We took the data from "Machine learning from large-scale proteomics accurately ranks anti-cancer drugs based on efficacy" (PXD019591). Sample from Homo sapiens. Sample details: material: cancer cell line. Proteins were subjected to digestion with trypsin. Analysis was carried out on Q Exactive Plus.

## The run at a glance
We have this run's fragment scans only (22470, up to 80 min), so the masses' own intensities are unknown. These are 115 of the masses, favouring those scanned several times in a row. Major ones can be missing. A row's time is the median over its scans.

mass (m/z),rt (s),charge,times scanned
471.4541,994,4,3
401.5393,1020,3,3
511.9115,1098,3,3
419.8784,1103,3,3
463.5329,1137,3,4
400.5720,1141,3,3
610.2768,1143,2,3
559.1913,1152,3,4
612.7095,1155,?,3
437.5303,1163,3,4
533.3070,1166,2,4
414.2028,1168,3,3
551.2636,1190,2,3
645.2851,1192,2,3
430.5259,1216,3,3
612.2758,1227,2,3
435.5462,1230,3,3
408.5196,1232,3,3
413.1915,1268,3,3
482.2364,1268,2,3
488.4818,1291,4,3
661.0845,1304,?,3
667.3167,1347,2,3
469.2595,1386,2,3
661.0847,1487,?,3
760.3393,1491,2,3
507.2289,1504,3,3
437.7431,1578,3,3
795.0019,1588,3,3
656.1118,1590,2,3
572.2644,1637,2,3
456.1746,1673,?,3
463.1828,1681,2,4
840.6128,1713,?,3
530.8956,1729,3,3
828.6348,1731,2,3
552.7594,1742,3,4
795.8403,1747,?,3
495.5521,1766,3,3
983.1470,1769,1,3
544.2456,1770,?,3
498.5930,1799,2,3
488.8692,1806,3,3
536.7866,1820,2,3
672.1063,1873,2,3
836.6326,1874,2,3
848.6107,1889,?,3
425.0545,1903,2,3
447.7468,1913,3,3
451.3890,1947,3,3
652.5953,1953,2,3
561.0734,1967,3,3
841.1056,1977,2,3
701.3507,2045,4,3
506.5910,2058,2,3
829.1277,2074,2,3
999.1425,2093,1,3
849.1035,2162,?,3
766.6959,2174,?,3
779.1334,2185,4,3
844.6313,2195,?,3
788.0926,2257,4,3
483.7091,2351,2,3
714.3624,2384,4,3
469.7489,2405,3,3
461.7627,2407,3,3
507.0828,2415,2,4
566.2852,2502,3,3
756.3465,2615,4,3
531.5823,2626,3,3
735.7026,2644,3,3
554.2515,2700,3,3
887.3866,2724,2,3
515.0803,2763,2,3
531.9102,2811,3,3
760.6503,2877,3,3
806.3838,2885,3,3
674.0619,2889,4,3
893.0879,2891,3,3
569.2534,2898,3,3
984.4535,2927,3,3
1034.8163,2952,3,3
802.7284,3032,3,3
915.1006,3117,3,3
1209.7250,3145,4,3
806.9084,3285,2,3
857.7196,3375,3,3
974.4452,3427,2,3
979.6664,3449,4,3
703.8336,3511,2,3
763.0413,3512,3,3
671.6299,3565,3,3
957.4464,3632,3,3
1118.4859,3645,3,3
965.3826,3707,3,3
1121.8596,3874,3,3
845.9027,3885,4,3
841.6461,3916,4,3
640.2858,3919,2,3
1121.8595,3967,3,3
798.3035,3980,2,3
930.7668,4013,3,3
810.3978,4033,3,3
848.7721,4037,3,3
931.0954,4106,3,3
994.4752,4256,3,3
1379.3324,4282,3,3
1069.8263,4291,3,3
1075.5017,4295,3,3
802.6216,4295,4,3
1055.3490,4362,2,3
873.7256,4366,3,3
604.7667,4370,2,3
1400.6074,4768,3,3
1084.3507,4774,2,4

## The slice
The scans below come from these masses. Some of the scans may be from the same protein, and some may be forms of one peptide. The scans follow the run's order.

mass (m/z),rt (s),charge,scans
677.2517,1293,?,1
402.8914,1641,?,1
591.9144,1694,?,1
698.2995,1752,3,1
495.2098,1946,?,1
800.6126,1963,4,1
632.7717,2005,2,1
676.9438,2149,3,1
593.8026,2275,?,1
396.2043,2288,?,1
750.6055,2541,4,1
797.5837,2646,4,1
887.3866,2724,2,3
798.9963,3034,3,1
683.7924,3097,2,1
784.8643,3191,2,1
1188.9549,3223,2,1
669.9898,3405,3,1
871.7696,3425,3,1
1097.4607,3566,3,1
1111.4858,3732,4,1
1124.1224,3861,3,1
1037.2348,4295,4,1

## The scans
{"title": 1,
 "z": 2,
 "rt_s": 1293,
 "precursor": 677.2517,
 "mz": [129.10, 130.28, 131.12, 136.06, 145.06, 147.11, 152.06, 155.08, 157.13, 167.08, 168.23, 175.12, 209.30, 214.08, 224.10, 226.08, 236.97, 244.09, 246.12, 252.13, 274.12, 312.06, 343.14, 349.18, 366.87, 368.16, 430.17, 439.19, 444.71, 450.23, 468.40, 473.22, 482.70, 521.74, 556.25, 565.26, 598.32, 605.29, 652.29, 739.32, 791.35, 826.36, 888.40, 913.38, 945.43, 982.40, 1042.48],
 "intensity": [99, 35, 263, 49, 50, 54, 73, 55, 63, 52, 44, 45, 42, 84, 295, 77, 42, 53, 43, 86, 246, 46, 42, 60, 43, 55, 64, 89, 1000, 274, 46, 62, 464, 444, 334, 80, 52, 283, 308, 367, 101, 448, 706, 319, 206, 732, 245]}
Candidate: LC[+57.0215]S[+79.9663]SSSSDTSSR (prob. 98%)
Ion assignments:
y10-H3PO4	982.40
y8	826.36
y7	739.32
y9	913.38
y6	652.29
y4	450.23
b2	274.12
y5	565.26
b4-H3PO4	430.17
y3	349.18
y1	175.12
a2	246.12
b3-H3PO4	343.14

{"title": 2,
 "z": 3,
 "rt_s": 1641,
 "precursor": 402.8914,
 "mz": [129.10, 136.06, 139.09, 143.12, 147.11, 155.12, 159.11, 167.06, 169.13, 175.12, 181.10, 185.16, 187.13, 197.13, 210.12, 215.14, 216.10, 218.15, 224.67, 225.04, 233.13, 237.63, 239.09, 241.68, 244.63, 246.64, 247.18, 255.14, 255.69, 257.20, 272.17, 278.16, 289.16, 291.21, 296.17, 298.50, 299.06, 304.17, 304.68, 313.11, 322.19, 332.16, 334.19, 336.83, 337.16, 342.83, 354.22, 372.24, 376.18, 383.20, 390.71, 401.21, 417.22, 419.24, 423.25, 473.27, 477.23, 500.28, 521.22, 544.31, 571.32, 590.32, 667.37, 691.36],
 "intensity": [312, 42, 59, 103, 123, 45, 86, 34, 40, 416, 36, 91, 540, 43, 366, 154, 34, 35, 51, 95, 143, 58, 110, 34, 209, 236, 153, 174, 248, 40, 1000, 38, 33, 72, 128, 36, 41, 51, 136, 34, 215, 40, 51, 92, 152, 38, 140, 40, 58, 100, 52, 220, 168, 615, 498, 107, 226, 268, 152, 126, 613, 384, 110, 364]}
Candidate: KKS[+79.9663]IVAVEPR (prob. 99%)
Ion assignments:
y2	272.17
y5	571.32
y1	175.12
b2^2	129.10
y4	500.28
y3	401.21
y2-NH3	255.14
y3-H2O	383.20
b2	257.20

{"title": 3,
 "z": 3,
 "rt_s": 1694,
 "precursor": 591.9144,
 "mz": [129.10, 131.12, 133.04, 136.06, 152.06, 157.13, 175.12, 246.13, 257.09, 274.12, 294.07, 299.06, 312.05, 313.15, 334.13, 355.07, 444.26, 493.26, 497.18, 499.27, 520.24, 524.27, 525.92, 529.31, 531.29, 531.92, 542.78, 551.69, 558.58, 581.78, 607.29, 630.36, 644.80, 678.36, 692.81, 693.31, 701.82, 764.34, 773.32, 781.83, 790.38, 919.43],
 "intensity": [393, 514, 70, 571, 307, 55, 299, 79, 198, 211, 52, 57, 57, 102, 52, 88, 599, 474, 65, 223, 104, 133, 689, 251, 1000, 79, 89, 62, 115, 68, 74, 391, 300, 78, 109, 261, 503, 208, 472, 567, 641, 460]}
Candidate: LC[+57.0215]NGS[+79.9663]DKEC[+57.0215]VSPTAR (prob. 99%)
Ion assignments:
y5	531.29
y7	790.38
y4	444.26
y14-H3PO4^2	781.83
y13-H3PO4^2	701.82
y8	919.43
y6	630.36
y12-H3PO4^2	644.80
y1	175.12
b2	274.12
y9^2	524.27
a2	246.13
imm C(cam)	133.04
y10^2	581.78

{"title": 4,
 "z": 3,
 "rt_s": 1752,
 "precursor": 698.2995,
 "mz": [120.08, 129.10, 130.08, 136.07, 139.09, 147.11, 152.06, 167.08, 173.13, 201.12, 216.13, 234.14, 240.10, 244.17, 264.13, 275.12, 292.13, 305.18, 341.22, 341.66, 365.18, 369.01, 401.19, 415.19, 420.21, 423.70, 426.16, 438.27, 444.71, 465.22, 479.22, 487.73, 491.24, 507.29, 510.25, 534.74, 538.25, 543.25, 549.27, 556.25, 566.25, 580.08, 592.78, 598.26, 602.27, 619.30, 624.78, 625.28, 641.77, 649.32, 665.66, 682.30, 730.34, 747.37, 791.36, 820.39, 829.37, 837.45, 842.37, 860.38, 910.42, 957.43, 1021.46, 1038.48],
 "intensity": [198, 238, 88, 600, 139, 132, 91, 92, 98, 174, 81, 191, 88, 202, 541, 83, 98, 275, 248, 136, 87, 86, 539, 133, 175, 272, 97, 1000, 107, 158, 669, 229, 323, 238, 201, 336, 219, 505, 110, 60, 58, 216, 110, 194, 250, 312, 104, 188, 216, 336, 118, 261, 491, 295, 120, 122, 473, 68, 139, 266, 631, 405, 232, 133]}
Candidate: S[+79.9663]PPHHSGFQQYQQADASK (prob. 98%)
Ion assignments:
b9-H3PO4^2	479.22
y8	910.42
b3-H3PO4	264.13
b4-H3PO4	401.19
b10-H3PO4^2	543.25
y7-NH3	730.34
b8-H3PO4	829.37
b9-H3PO4	957.43
y5	491.24
y6	619.30
y7	747.37
y3	305.18
b7-H3PO4	682.30
y6-NH3	602.27
y1-H2O	129.10
y9-NH3	1021.46
b5-H3PO4	538.25
imm F	120.08
y2	234.14
b6-H3PO4	625.28
y4	420.21
b7-H3PO4^2	341.66
b8-H3PO4^2	415.19
y9	1038.48
y1	147.11
b11-H3PO4^2	624.78
int QY	292.13
b2-H3PO4	167.08
y1-NH3	130.08
y7-H2O^2	365.18
int HH	275.12
y2-H2O	216.13

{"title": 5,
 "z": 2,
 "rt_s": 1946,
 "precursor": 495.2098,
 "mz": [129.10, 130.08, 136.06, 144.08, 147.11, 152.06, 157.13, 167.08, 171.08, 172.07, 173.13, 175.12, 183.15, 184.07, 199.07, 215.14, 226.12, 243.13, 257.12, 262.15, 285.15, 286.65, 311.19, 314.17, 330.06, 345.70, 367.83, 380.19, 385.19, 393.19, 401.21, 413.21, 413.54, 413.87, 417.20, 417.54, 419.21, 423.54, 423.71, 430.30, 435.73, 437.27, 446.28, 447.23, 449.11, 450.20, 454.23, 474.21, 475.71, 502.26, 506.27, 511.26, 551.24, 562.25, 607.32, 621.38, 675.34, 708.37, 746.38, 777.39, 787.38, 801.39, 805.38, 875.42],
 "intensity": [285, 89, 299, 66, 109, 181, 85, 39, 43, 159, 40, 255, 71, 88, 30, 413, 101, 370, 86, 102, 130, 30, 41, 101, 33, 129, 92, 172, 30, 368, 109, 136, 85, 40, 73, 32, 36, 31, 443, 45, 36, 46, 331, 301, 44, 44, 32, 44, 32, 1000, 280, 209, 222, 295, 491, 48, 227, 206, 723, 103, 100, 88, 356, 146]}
Candidate: NS[+79.9663]TTIMSR (prob. 99%)
Ion assignments:
y5	607.32
y3	393.19
y4	506.27
y1	175.12
y6	708.37
y7-H3PO4	777.39
y2	262.15
b2-H3PO4	184.07

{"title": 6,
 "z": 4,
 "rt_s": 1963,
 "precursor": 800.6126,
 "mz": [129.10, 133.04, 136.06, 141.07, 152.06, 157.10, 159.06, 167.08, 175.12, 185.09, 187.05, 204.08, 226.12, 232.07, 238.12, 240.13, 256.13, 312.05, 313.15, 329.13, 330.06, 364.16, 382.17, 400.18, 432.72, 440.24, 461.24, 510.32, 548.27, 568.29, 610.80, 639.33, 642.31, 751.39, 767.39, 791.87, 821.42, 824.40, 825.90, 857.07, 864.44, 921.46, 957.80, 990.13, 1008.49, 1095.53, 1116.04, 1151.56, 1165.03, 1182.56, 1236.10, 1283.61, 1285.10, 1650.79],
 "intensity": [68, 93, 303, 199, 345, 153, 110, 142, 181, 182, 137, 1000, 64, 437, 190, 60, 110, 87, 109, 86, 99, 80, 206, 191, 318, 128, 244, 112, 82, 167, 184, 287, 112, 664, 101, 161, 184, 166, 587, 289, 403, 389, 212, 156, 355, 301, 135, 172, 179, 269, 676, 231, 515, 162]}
Candidate: C[+57.0215]APSAGSPAAAVGRES[+79.9663]PGAAATSSSGPQAQQHR (prob. 80%) / C[+57.0215]APSAGS[+79.9663]PAAAVGRESPGAAATSSSGPQAQQHR (prob. 10%)
Ion assignments (best match):
a2	204.08
y26-H3PO4^2	1236.10
y17^2	825.90
y26^2	1285.10
b2	232.07
y7	864.44
y8	921.46
y9	1008.49
y7^2	432.72
y10	1095.53
y26^3	857.07
y5	639.33
y11	1182.56
y8^2	461.24
y12	1283.61
int PSAGS	400.18
int APS-H2O	238.12
int PS	185.09
y1	175.12
y4	568.29
y17	1650.79
y31^3	990.13
int VG	157.10
int PS-H2O	167.08
y3	440.24
y12^2	642.31
int APS	256.13
int PSAG	313.15
y6	767.39
a1	133.04
b3	329.13
y10^2	548.27
int VG-CO	129.10
int PQ	226.12
int PAA	240.13

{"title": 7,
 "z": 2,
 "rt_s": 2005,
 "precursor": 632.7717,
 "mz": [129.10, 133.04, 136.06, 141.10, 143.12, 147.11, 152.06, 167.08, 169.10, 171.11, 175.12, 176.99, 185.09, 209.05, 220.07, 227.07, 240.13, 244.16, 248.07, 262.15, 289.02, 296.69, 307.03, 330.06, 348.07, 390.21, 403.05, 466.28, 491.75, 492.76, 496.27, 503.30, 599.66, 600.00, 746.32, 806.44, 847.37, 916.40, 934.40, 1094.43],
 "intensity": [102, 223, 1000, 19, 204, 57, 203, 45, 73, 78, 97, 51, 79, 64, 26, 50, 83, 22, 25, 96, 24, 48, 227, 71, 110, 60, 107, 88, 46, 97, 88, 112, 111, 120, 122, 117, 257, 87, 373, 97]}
Candidate: AVC[+57.0215]STY[+79.9663]LQSR (prob. 99%)
Ion assignments:
y7	934.40
y6	847.37
imm C(cam)	133.04
a2	143.12
y5	746.32
y4	503.30
y8	1094.43
y1	175.12
y2	262.15
y7-H2O	916.40
b2	171.11
y3	390.21

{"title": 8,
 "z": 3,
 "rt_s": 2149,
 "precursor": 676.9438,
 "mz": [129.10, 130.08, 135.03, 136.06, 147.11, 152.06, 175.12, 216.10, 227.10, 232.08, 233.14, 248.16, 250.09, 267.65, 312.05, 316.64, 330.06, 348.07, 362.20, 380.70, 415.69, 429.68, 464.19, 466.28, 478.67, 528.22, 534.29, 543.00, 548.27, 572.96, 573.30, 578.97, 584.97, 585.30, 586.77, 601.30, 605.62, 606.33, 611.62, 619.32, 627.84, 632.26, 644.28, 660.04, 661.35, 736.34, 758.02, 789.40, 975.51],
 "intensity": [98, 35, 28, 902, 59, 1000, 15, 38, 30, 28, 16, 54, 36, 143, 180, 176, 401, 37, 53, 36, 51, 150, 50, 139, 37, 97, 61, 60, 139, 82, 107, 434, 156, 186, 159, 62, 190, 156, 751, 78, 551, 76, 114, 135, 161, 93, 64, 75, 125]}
Candidate: T[+79.9663]RS[+79.9663]RS[+79.9663]PESQVIGENTK (prob. 85%)
Ion assignments:
y6	661.35
y5	548.27
y9	975.51
prec-H3PO4^3	644.28
y1-H2O	129.10
y11^2	601.30
y1	147.11
y2	248.16
y3	362.20
b7-H3PO4^2	478.67
y1-NH3	130.08

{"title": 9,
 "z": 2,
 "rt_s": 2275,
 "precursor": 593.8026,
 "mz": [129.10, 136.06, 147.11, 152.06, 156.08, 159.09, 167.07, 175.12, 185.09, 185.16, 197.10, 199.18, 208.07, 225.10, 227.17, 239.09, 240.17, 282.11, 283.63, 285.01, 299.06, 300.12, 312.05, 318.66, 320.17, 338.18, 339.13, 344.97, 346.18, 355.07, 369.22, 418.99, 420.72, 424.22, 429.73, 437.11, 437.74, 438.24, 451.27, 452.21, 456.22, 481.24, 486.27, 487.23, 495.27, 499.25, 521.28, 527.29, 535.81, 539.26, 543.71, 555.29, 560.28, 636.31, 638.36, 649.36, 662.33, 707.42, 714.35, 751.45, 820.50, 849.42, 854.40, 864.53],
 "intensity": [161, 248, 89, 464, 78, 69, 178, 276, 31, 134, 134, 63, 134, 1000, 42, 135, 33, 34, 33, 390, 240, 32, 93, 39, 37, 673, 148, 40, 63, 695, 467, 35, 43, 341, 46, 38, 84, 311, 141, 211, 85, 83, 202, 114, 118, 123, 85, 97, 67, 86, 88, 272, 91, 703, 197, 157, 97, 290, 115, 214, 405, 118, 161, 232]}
Candidate: SHLIVTS[+79.9663]PPR (prob. 95%)
Ion assignments:
b2	225.10
b3	338.18
y3	369.22
y4-H3PO4	438.24
y1	175.12
y8-H3PO4	864.53
y7-H3PO4	751.45
y6-H3PO4	638.36
b4	451.27
a2	197.10
y7	849.42
b3-H2O	320.17

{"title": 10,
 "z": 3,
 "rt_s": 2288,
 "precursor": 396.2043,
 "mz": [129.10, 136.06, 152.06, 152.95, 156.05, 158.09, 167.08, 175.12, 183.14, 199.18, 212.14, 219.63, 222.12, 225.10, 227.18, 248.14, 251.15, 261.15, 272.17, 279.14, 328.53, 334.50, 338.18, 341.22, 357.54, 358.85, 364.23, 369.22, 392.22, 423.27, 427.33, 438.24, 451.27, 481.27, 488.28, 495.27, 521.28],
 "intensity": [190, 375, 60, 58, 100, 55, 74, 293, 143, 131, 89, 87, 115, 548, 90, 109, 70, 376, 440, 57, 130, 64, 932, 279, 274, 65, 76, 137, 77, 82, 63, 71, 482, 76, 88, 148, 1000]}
The same neutral mass as scan 9, at another charge and at about the same time. Recurring here: that scan's b2, b3, b4, y1 and y3.
Candidate: SHLIVTS[+79.9663]PPR (prob. 95%) / SHLIVT[+79.9663]SPPR (prob. 5%)
Ion assignments (best match):
b3	338.18
b2	225.10
b4	451.27
y2	272.17
y1	175.12
y3	369.22
int LI-CO	199.18
int LI	227.18
y4-H3PO4^2	219.63
y4-H3PO4	438.24
int HL	251.15
y1-NH3	158.09

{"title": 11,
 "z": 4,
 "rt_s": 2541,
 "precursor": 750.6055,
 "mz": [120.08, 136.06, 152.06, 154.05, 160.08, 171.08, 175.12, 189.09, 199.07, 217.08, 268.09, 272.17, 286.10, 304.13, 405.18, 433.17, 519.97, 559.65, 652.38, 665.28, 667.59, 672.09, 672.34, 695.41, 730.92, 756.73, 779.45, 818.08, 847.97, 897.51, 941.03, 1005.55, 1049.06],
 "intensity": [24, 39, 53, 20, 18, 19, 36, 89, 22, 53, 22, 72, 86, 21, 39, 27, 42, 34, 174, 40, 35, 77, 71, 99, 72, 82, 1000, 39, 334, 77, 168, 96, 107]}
Candidate: SES[+79.9663]FSNGNSESVHPALQRPAEPQVPVR (prob. 70%) / SESFS[+79.9663]NGNSESVHPALQRPAEPQVPVR (prob. 20%) / S[+79.9663]ESFSNGNSESVHPALQRPAEPQVPVR (prob. 5%)
Ion assignments (best match):
y14^2	779.45
y15^2	847.97
y17^2	941.03
y19^2	1049.06
y6	695.41
y18^2	1005.55
b3-H3PO4	286.10
y21^3	756.73
y16^2	897.51
y13^2	730.92
b2	217.08
y14^3	519.97
y1	175.12
b4-H3PO4	433.17
imm F	120.08
b2-H2O	199.07

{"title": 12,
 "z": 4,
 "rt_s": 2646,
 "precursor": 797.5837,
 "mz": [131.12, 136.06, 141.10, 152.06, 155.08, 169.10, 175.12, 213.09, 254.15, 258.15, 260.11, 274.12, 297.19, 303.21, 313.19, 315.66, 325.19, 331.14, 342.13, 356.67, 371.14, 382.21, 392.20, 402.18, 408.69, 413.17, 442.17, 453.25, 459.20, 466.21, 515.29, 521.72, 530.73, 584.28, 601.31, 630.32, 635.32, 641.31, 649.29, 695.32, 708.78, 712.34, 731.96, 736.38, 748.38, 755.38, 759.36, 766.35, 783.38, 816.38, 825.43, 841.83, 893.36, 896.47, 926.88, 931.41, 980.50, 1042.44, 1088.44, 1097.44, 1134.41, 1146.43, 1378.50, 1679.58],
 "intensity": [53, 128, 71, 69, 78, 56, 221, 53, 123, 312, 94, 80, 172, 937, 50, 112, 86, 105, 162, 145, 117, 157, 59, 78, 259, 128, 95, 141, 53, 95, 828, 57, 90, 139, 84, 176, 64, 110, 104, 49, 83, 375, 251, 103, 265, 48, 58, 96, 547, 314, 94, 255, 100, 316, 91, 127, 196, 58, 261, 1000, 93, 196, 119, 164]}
Candidate: APGVQMQAIPEDAVHEDS[+79.9663]GDEDGEDPDKR (prob. 98%)
Ion assignments:
y20-H3PO4^2	1097.44
y2	303.21
y4	515.29
b8	783.38
b7	712.34
b9	896.47
y7	816.38
y4^2	258.15
y7^2	408.69
y15-H3PO4^2	841.83
y1	175.12
y20^2	1146.43
y5	630.32
a4	297.19
int PED	342.13
int PGVQ	382.21
b5	453.25
b6	584.28
int PEDA	413.17
y8	931.41
int PGV	254.15
y5^2	315.66
int PGVQMQ	641.31
int MQA	331.14
int PEDAVH	649.29
b8-NH3	766.35
y8^2	466.21
int QM	260.11
y17-H3PO4^2	926.88
y9^2	530.73
b4	325.19
y13-H3PO4^2	708.78
int PG	155.08
a2	141.10
y9-H2O	1042.44
y6	759.36
y9-H2O^2	521.72
b2	169.10
int QMQA	459.20
int DP	213.09
int QAI	313.19
b7-NH3	695.32

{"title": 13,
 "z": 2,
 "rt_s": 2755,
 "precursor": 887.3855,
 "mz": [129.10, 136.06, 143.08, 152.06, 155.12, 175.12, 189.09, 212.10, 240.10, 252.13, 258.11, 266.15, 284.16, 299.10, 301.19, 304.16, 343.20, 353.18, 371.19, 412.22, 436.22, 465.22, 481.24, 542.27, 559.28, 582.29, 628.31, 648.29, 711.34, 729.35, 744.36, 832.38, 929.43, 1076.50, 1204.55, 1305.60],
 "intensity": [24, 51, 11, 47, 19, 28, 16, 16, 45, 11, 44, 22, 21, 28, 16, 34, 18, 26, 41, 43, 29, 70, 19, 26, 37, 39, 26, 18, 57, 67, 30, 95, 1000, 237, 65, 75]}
Candidate: TSS[+79.9663]LTQFPPSQSEER (prob. 98%)
Ion assignments:
y8	929.43
y9	1076.50
y7	832.38
y11	1305.60
y8^2	465.22
y10	1204.55
b3-H3PO4	258.11
b4-H3PO4	371.19
y2	304.16
y13-H3PO4^2	744.36
y1	175.12
y5	648.29
int LTQ	343.20
b2	189.09

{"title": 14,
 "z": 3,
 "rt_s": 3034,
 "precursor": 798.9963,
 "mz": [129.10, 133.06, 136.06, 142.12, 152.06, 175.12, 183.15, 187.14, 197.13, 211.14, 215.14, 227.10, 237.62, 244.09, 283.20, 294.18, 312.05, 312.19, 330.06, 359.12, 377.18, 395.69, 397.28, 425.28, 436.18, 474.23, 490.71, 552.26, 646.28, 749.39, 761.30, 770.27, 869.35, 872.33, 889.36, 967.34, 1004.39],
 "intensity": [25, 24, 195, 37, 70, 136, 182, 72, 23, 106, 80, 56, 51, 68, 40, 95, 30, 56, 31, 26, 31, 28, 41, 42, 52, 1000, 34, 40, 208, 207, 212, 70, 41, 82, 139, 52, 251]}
Candidate: LTPLPEDNS[+79.9663]MNVDQDGDPSDR (prob. 99%)
Ion assignments:
y4	474.23
y9	1004.39
y7	761.30
y6	646.28
int PL-CO	183.15
y8	889.36
y1	175.12
int PL	211.14
b3-H2O	294.18
y8-NH3	872.33
b2	215.14
a2	187.14
int DQ	244.09
b3	312.19
int PE	227.10
y8-H2O^2	436.18
y4^2	237.62
b4	425.28
a4	397.28
int PLPED	552.26
y3	377.18
int EDN	359.12
b2-H2O	197.13

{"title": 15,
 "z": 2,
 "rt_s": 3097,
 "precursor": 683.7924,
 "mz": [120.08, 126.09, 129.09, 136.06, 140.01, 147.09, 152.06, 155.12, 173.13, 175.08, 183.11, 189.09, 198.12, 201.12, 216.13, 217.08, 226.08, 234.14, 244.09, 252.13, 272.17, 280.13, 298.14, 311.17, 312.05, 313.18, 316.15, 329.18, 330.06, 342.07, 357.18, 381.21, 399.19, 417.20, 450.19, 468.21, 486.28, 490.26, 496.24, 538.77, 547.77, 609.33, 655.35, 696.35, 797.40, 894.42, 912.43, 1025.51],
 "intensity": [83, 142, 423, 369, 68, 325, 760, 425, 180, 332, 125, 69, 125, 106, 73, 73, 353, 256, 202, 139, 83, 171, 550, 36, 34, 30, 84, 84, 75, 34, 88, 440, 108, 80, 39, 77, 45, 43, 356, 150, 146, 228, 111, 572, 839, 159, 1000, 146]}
Candidate: SSS[+79.9663]LDTSLDFSK (prob. 60%) / SS[+79.9663]SLDTSLDFSK (prob. 20%) / S[+79.9663]SSLDTSLDFSK (prob. 15%)
Ion assignments (best match):
y8	912.43
y7	797.40
y6	696.35
int SLD-H2O	298.14
y3	381.21
y4	496.24
y2	234.14
y5	609.33
b3-H3PO4	244.09
int SL-CO	173.13
y8-H2O	894.42
y10-H3PO4^2	547.77
y9	1025.51
int SL-H2O	183.11
int SL	201.12
b4-H3PO4	357.18
int SLD	316.15
imm F	120.08
int LDTS	417.20
y2-H2O	216.13
int DT	217.08
int TS	189.09
b3	342.07

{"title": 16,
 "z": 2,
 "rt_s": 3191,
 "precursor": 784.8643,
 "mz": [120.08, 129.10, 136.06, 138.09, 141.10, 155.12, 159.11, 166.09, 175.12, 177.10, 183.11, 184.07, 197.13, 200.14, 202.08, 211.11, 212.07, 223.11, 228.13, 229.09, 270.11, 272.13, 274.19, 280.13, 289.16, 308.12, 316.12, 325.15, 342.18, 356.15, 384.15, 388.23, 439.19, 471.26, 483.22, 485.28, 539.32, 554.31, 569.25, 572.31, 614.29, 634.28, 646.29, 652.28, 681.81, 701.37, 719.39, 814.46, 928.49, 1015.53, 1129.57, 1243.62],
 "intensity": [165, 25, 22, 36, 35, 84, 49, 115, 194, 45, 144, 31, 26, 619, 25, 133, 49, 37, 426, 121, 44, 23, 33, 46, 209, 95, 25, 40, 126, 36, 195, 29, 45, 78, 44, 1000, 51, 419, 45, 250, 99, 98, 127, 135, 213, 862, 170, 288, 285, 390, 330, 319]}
Candidate: NLNNSNLFS[+79.9663]PVNR (prob. 99%)
Ion assignments:
y4	485.28
y6-H3PO4	701.37
a2	200.14
b2	228.13
y5-H3PO4	554.31
y9-H3PO4	1015.53
y10-H3PO4	1129.57
y11-H3PO4	1243.62
y7-H3PO4	814.46
y8-H3PO4	928.49
y2	289.16
y1	175.12
imm F	120.08
y5	652.28
b2-NH3	211.11
b3	342.18
int NN	229.09
y5-H2O	634.28
b4-NH3	439.19
b3-NH3	325.15
int NS-H2O	184.07
y3	388.23
int PV	197.13
int NS	202.08
y2-NH3	272.13

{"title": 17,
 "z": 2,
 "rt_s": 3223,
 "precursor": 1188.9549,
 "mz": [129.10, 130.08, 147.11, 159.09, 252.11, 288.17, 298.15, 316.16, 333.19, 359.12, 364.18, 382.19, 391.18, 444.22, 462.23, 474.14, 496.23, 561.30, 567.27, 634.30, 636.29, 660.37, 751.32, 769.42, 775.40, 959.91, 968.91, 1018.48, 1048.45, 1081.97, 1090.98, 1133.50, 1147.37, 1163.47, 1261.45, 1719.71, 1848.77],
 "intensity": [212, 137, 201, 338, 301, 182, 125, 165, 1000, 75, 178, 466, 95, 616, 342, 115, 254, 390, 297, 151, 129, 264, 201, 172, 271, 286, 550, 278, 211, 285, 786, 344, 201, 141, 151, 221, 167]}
Candidate: LMHNAS[+79.9663]DS[+79.9663]EVDQDDVVEWK (prob. 99%)
Ion assignments:
y2	333.19
y3-H2O	444.22
b3	382.19
y4	561.30
y9	1133.50
y3	462.23
imm W	159.09
int HN	252.11
b5	567.27
y8	1018.48
y6	775.40
y5	660.37
b4	496.23
y1-H2O	129.10
y1	147.11
b7-H3PO4	751.32
b3-H2O	364.18
y2-NH3	316.16
b11-H3PO4	1261.45
b6-H3PO4	636.29
int DQDD	474.14
int DQD	359.12

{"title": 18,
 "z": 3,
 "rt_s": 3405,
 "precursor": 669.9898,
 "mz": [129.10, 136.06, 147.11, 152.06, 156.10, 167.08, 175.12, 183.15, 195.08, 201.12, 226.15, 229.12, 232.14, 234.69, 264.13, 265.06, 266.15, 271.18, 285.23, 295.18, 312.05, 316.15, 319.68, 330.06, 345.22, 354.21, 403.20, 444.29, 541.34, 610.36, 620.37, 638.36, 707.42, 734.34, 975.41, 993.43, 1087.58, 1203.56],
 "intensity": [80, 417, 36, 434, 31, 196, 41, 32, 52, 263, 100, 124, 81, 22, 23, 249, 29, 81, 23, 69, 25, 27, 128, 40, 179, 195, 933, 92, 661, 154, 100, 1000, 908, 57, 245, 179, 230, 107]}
Candidate: DLSTS[+79.9663]PKPSPIPS[+79.9663]PVLGR (prob. 65%) / DLST[+79.9663]SPKPSPIPS[+79.9663]PVLGR (prob. 20%) / DLSTSPKPS[+79.9663]PIPS[+79.9663]PVLGR (prob. 10%)
Ion assignments (best match):
y7^2	403.20
y7-H3PO4	707.42
y5	541.34
a2	201.12
int S[+79.9663]P	265.06
b9-H2O	975.41
y7-H3PO4^2	354.21
y3	345.22
b9	993.43
y6-H3PO4	610.36
b2	229.12
b11	1203.56
int PK	226.15
int PKPSPI	620.37
y4	444.29
y2	232.14
y5^2	271.18
y1	175.12
b3	316.15

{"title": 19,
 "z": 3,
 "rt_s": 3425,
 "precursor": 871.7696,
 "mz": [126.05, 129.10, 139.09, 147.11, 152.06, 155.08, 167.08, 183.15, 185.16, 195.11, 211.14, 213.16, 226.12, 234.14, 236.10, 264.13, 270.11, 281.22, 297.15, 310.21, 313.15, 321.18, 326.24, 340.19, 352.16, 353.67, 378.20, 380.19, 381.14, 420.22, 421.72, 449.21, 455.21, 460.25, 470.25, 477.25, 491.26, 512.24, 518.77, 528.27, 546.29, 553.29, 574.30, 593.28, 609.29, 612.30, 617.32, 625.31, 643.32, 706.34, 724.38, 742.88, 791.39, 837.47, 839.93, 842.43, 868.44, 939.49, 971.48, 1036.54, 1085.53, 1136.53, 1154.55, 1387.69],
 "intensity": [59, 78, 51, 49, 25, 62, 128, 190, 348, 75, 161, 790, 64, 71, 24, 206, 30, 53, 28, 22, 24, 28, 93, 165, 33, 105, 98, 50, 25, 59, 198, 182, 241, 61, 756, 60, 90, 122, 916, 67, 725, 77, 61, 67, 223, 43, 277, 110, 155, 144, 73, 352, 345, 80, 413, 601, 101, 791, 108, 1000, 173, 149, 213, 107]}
Candidate: VLIPLEDGPPPPANS[+79.9663]PPPQAPAGSSK (prob. 99%)
Ion assignments:
y11	1036.54
y11^2	518.77
y10	939.49
b2	213.16
y10^2	470.25
y6	546.29
y9	842.43
y18-H3PO4^2	839.93
y16-H3PO4^2	742.88
a2	185.16
y7	617.32
int PLED	455.21
int PLEDGP	609.29
y9^2	421.72
int IP-CO	183.15
int PLE	340.19
int IP	211.14
int PLEDG	512.24
y15-H3PO4	1387.69
y19-H3PO4^2	868.44
y4	378.20
b3	326.24
int PPPQA	491.26
b8	837.47
y1-H2O	129.10
y12-H3PO4^2	553.29
int PP	195.11
y2	234.14
int PQ	226.12
int GP	155.08
int PPPPA	460.25
int PPPPAN	574.30
int PPPAN	477.25
int PPPQ	420.22
int PPAN	380.19
y1	147.11
int DGP	270.11
y3	321.18
int PQA	297.15
int PAGS	313.15

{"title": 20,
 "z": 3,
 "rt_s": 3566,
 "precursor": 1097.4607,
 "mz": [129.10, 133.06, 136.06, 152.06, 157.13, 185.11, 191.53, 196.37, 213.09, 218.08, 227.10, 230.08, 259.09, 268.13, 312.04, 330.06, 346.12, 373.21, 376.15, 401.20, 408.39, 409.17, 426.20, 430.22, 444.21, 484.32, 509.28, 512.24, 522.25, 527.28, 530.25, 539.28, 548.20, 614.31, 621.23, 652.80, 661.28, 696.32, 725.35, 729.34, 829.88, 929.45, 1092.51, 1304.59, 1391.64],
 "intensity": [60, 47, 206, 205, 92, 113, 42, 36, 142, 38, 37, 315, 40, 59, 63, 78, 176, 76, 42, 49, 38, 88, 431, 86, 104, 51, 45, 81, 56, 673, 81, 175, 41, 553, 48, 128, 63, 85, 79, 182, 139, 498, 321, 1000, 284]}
Candidate: ALSEEMADTLEEGSAS[+79.9663]PTSPDYSLDSPGPEK (prob. 85%)
Ion assignments:
y12	1304.59
y5	527.28
y6	614.31
y9	929.45
y10	1092.51
y13	1391.64
y7	729.34
int SEE	346.12
int PD	213.09
y16-H3PO4^2	829.88
y12^2	652.80
a2	157.13
y4	430.22
y13^2	696.32
b5-H2O	512.24
b5	530.25
y3	373.21
b6	661.28
y1-H2O	129.10
b4	401.20
y5-H2O	509.28
int PDY	376.15
int EE	259.09
int PE	227.10

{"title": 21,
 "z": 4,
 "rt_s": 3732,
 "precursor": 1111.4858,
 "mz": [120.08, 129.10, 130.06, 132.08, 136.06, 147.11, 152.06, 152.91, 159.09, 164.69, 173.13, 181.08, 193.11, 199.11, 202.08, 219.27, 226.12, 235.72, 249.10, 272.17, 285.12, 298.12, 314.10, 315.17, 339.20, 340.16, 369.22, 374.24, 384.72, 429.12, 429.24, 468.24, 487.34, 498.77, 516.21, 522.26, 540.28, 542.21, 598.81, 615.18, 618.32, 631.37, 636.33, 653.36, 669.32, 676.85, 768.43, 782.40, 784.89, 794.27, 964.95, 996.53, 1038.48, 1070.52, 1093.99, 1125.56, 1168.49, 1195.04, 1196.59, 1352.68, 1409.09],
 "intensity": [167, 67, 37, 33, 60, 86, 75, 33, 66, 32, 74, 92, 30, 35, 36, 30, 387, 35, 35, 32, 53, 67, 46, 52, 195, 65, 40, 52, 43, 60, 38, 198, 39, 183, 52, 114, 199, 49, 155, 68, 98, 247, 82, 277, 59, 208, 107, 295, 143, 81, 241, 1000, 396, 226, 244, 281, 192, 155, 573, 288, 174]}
Candidate: LSNPQIEWQNSTIDS[+79.9663]EDGEQFDNM[+15.9949]TDGVAEPMHGSLAGVK (prob. 30%) / LSNPQIEWQNS[+79.9663]TIDSEDGEQFDNM[+15.9949]TDGVAEPMHGSLAGVK (prob. 30%) / LSNPQIEWQNST[+79.9663]IDSEDGEQFDNM[+15.9949]TDGVAEPMHGSLAGVK (prob. 15%) / LSNPQIEW[+15.9949]QNSTIDS[+79.9663]EDGEQFDNMTDGVAEPMHGSLAGVK (prob. 5%)
Ion assignments (best match):
y10	996.53
y12	1196.59
int PQ	226.12
b7	782.40
y14	1352.68
y11	1125.56
b6	653.36
y7	631.37
y14^2	676.85
b5	540.28
int PQIE	468.24
int PQI	339.20
y10^2	498.77
imm F	120.08
y12^2	598.81
y16^2	784.89
b5-H2O	522.26
y8	768.43
y1	147.11
b6-NH3	636.33
a2	173.13
y1-H2O	129.10
imm W	159.09
int NPQ	340.16
b3	315.17
y4	374.24
y8^2	384.72
int SN	202.08

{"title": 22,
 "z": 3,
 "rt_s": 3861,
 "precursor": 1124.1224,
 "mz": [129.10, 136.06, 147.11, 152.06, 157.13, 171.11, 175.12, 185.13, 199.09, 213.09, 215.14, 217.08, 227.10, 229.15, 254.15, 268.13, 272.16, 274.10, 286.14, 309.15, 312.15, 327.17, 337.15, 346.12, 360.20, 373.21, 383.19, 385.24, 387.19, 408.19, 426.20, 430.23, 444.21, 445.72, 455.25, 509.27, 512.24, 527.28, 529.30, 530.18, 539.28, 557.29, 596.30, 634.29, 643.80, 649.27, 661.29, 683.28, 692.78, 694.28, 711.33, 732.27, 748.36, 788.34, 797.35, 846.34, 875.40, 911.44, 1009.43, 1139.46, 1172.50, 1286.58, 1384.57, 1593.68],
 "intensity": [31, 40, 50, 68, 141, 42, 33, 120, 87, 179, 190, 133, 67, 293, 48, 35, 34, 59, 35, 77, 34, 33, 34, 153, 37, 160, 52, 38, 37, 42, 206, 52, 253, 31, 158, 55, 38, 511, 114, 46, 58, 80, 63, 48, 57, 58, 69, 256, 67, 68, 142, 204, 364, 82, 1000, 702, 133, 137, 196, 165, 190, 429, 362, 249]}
Candidate: ALSEEMADTLEEGSAS[+79.9663]PTSPDYSLDS[+79.9663]PGPEK (prob. 45%) / ALSEEMADT[+79.9663]LEEGSASPTSPDYSLDS[+79.9663]PGPEK (prob. 25%) / ALSEEMADTLEEGS[+79.9663]ASPTSPDYSLDS[+79.9663]PGPEK (prob. 10%) / ALSEEMADTLEEGSASPTS[+79.9663]PDYSLDS[+79.9663]PGPEK (prob. 10%)
Ion assignments (best match):
y5	527.28
y12-H3PO4	1286.58
y12	1384.57
y9	1009.43
y10	1172.50
y3	373.21
int SEE	346.12
y7-H3PO4	711.33
a2	157.13
y9-H3PO4	911.44
b2	185.13
b6	661.29
y6	694.28
y12^2	692.78
y6-H3PO4	596.30
int EGS	274.10
y12-H3PO4^2	643.80
y5-H2O	509.27
b4-H2O	383.19
y4	430.23
y1	147.11
b3-H2O	254.15
b5-H2O	512.24
int PTS-H2O	268.13
int PTS	286.14
b3	272.16
y1-H2O	129.10

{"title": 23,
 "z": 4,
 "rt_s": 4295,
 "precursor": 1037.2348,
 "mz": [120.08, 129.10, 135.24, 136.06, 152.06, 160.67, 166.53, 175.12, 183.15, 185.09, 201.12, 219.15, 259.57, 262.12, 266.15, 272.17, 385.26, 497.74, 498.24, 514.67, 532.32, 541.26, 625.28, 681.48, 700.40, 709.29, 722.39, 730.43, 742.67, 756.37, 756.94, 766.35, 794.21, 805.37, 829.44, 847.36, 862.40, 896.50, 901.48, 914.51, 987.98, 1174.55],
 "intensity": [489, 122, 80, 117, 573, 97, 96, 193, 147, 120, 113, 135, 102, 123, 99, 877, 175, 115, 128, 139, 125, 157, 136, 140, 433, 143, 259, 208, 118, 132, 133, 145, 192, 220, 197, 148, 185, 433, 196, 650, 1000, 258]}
Candidate: SSFNPDAQVFVPIGSQDSSLSNSPSPSFGQS[+79.9663]PSPTFIPR (prob. 45%) / SSFNPDAQVFVPIGSQDSSLSNSPSPSFGQSPS[+79.9663]PTFIPR (prob. 10%)
Ion assignments (best match):
y2	272.17
y8	914.51
imm F	120.08
y8-H2O	896.50
b11-H2O	1174.55
y6	730.43
y1	175.12
y3	385.26
y9^2	541.26
b8	847.36
y11-NH3^2	625.28
y4	532.32

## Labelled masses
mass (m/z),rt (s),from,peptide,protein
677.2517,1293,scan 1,LC[+57.0215]S[+79.9663]SSSSDTSSR,ZC3HC1
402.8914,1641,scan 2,KKS[+79.9663]IVAVEPR,ZMYM4
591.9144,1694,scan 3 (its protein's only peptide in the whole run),LC[+57.0215]NGS[+79.9663]DKEC[+57.0215]VSPTAR,OSBPL5 (rests on one peptide)
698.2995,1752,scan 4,S[+79.9663]PPHHSGFQQYQQADASK,SMG7
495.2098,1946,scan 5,NS[+79.9663]TTIMSR,PABIR2
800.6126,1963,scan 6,C[+57.0215]APSAGSPAAAVGRES[+79.9663]PGAAATSSSGPQAQQHR (site uncertain),MEPCE
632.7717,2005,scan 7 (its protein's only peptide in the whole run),AVC[+57.0215]STY[+79.9663]LQSR,HIPK1 (or a close relative) (rests on one peptide)
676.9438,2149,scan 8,T[+79.9663]RS[+79.9663]RS[+79.9663]PESQVIGENTK,ZRANB2
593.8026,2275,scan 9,SHLIVTS[+79.9663]PPR,ZNF395
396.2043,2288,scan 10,SHLIVTS[+79.9663]PPR (site uncertain),ZNF395
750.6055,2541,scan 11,SES[+79.9663]FSNGNSESVHPALQRPAEPQVPVR (site uncertain),MAP4K4
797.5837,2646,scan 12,APGVQMQAIPEDAVHEDS[+79.9663]GDEDGEDPDKR,HDAC2
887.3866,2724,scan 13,TSS[+79.9663]LTQFPPSQSEER,RANBP3
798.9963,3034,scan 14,LTPLPEDNS[+79.9663]MNVDQDGDPSDR,PRKDC
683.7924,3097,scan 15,SSS[+79.9663]LDTSLDFSK (site uncertain),UVRAG
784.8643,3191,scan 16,NLNNSNLFS[+79.9663]PVNR,NUP98
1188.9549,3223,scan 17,LMHNAS[+79.9663]DS[+79.9663]EVDQDDVVEWK,ADNP
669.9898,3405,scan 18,DLSTS[+79.9663]PKPSPIPS[+79.9663]PVLGR (site uncertain),EHBP1
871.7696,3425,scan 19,VLIPLEDGPPPPANS[+79.9663]PPPQAPAGSSK,RAB44
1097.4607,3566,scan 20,ALSEEMADTLEEGSAS[+79.9663]PTSPDYSLDSPGPEK,SASH3
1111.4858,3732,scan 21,LSNPQIEWQNSTIDS[+79.9663]EDGEQFDNM[+15.9949]TDGVAEPMHGSLAGVK (site uncertain),ADNP
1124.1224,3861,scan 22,ALSEEMADTLEEGSAS[+79.9663]PTSPDYSLDS[+79.9663]PGPEK (site uncertain),SASH3
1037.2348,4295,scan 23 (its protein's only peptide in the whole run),SSFNPDAQVFVPIGSQDSSLSNSPSPSFGQS[+79.9663]PSPTFIPR (only a guess),"TOB2, if the peptide is right (rests on one peptide)"

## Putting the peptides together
- Scans 17 and 21: 2 peptides of Activity-dependent neuroprotector homeobox protein (ADNP, Q9H2P0). These scans cover residues 948-966 and 1057-1096 of its 1102 residues.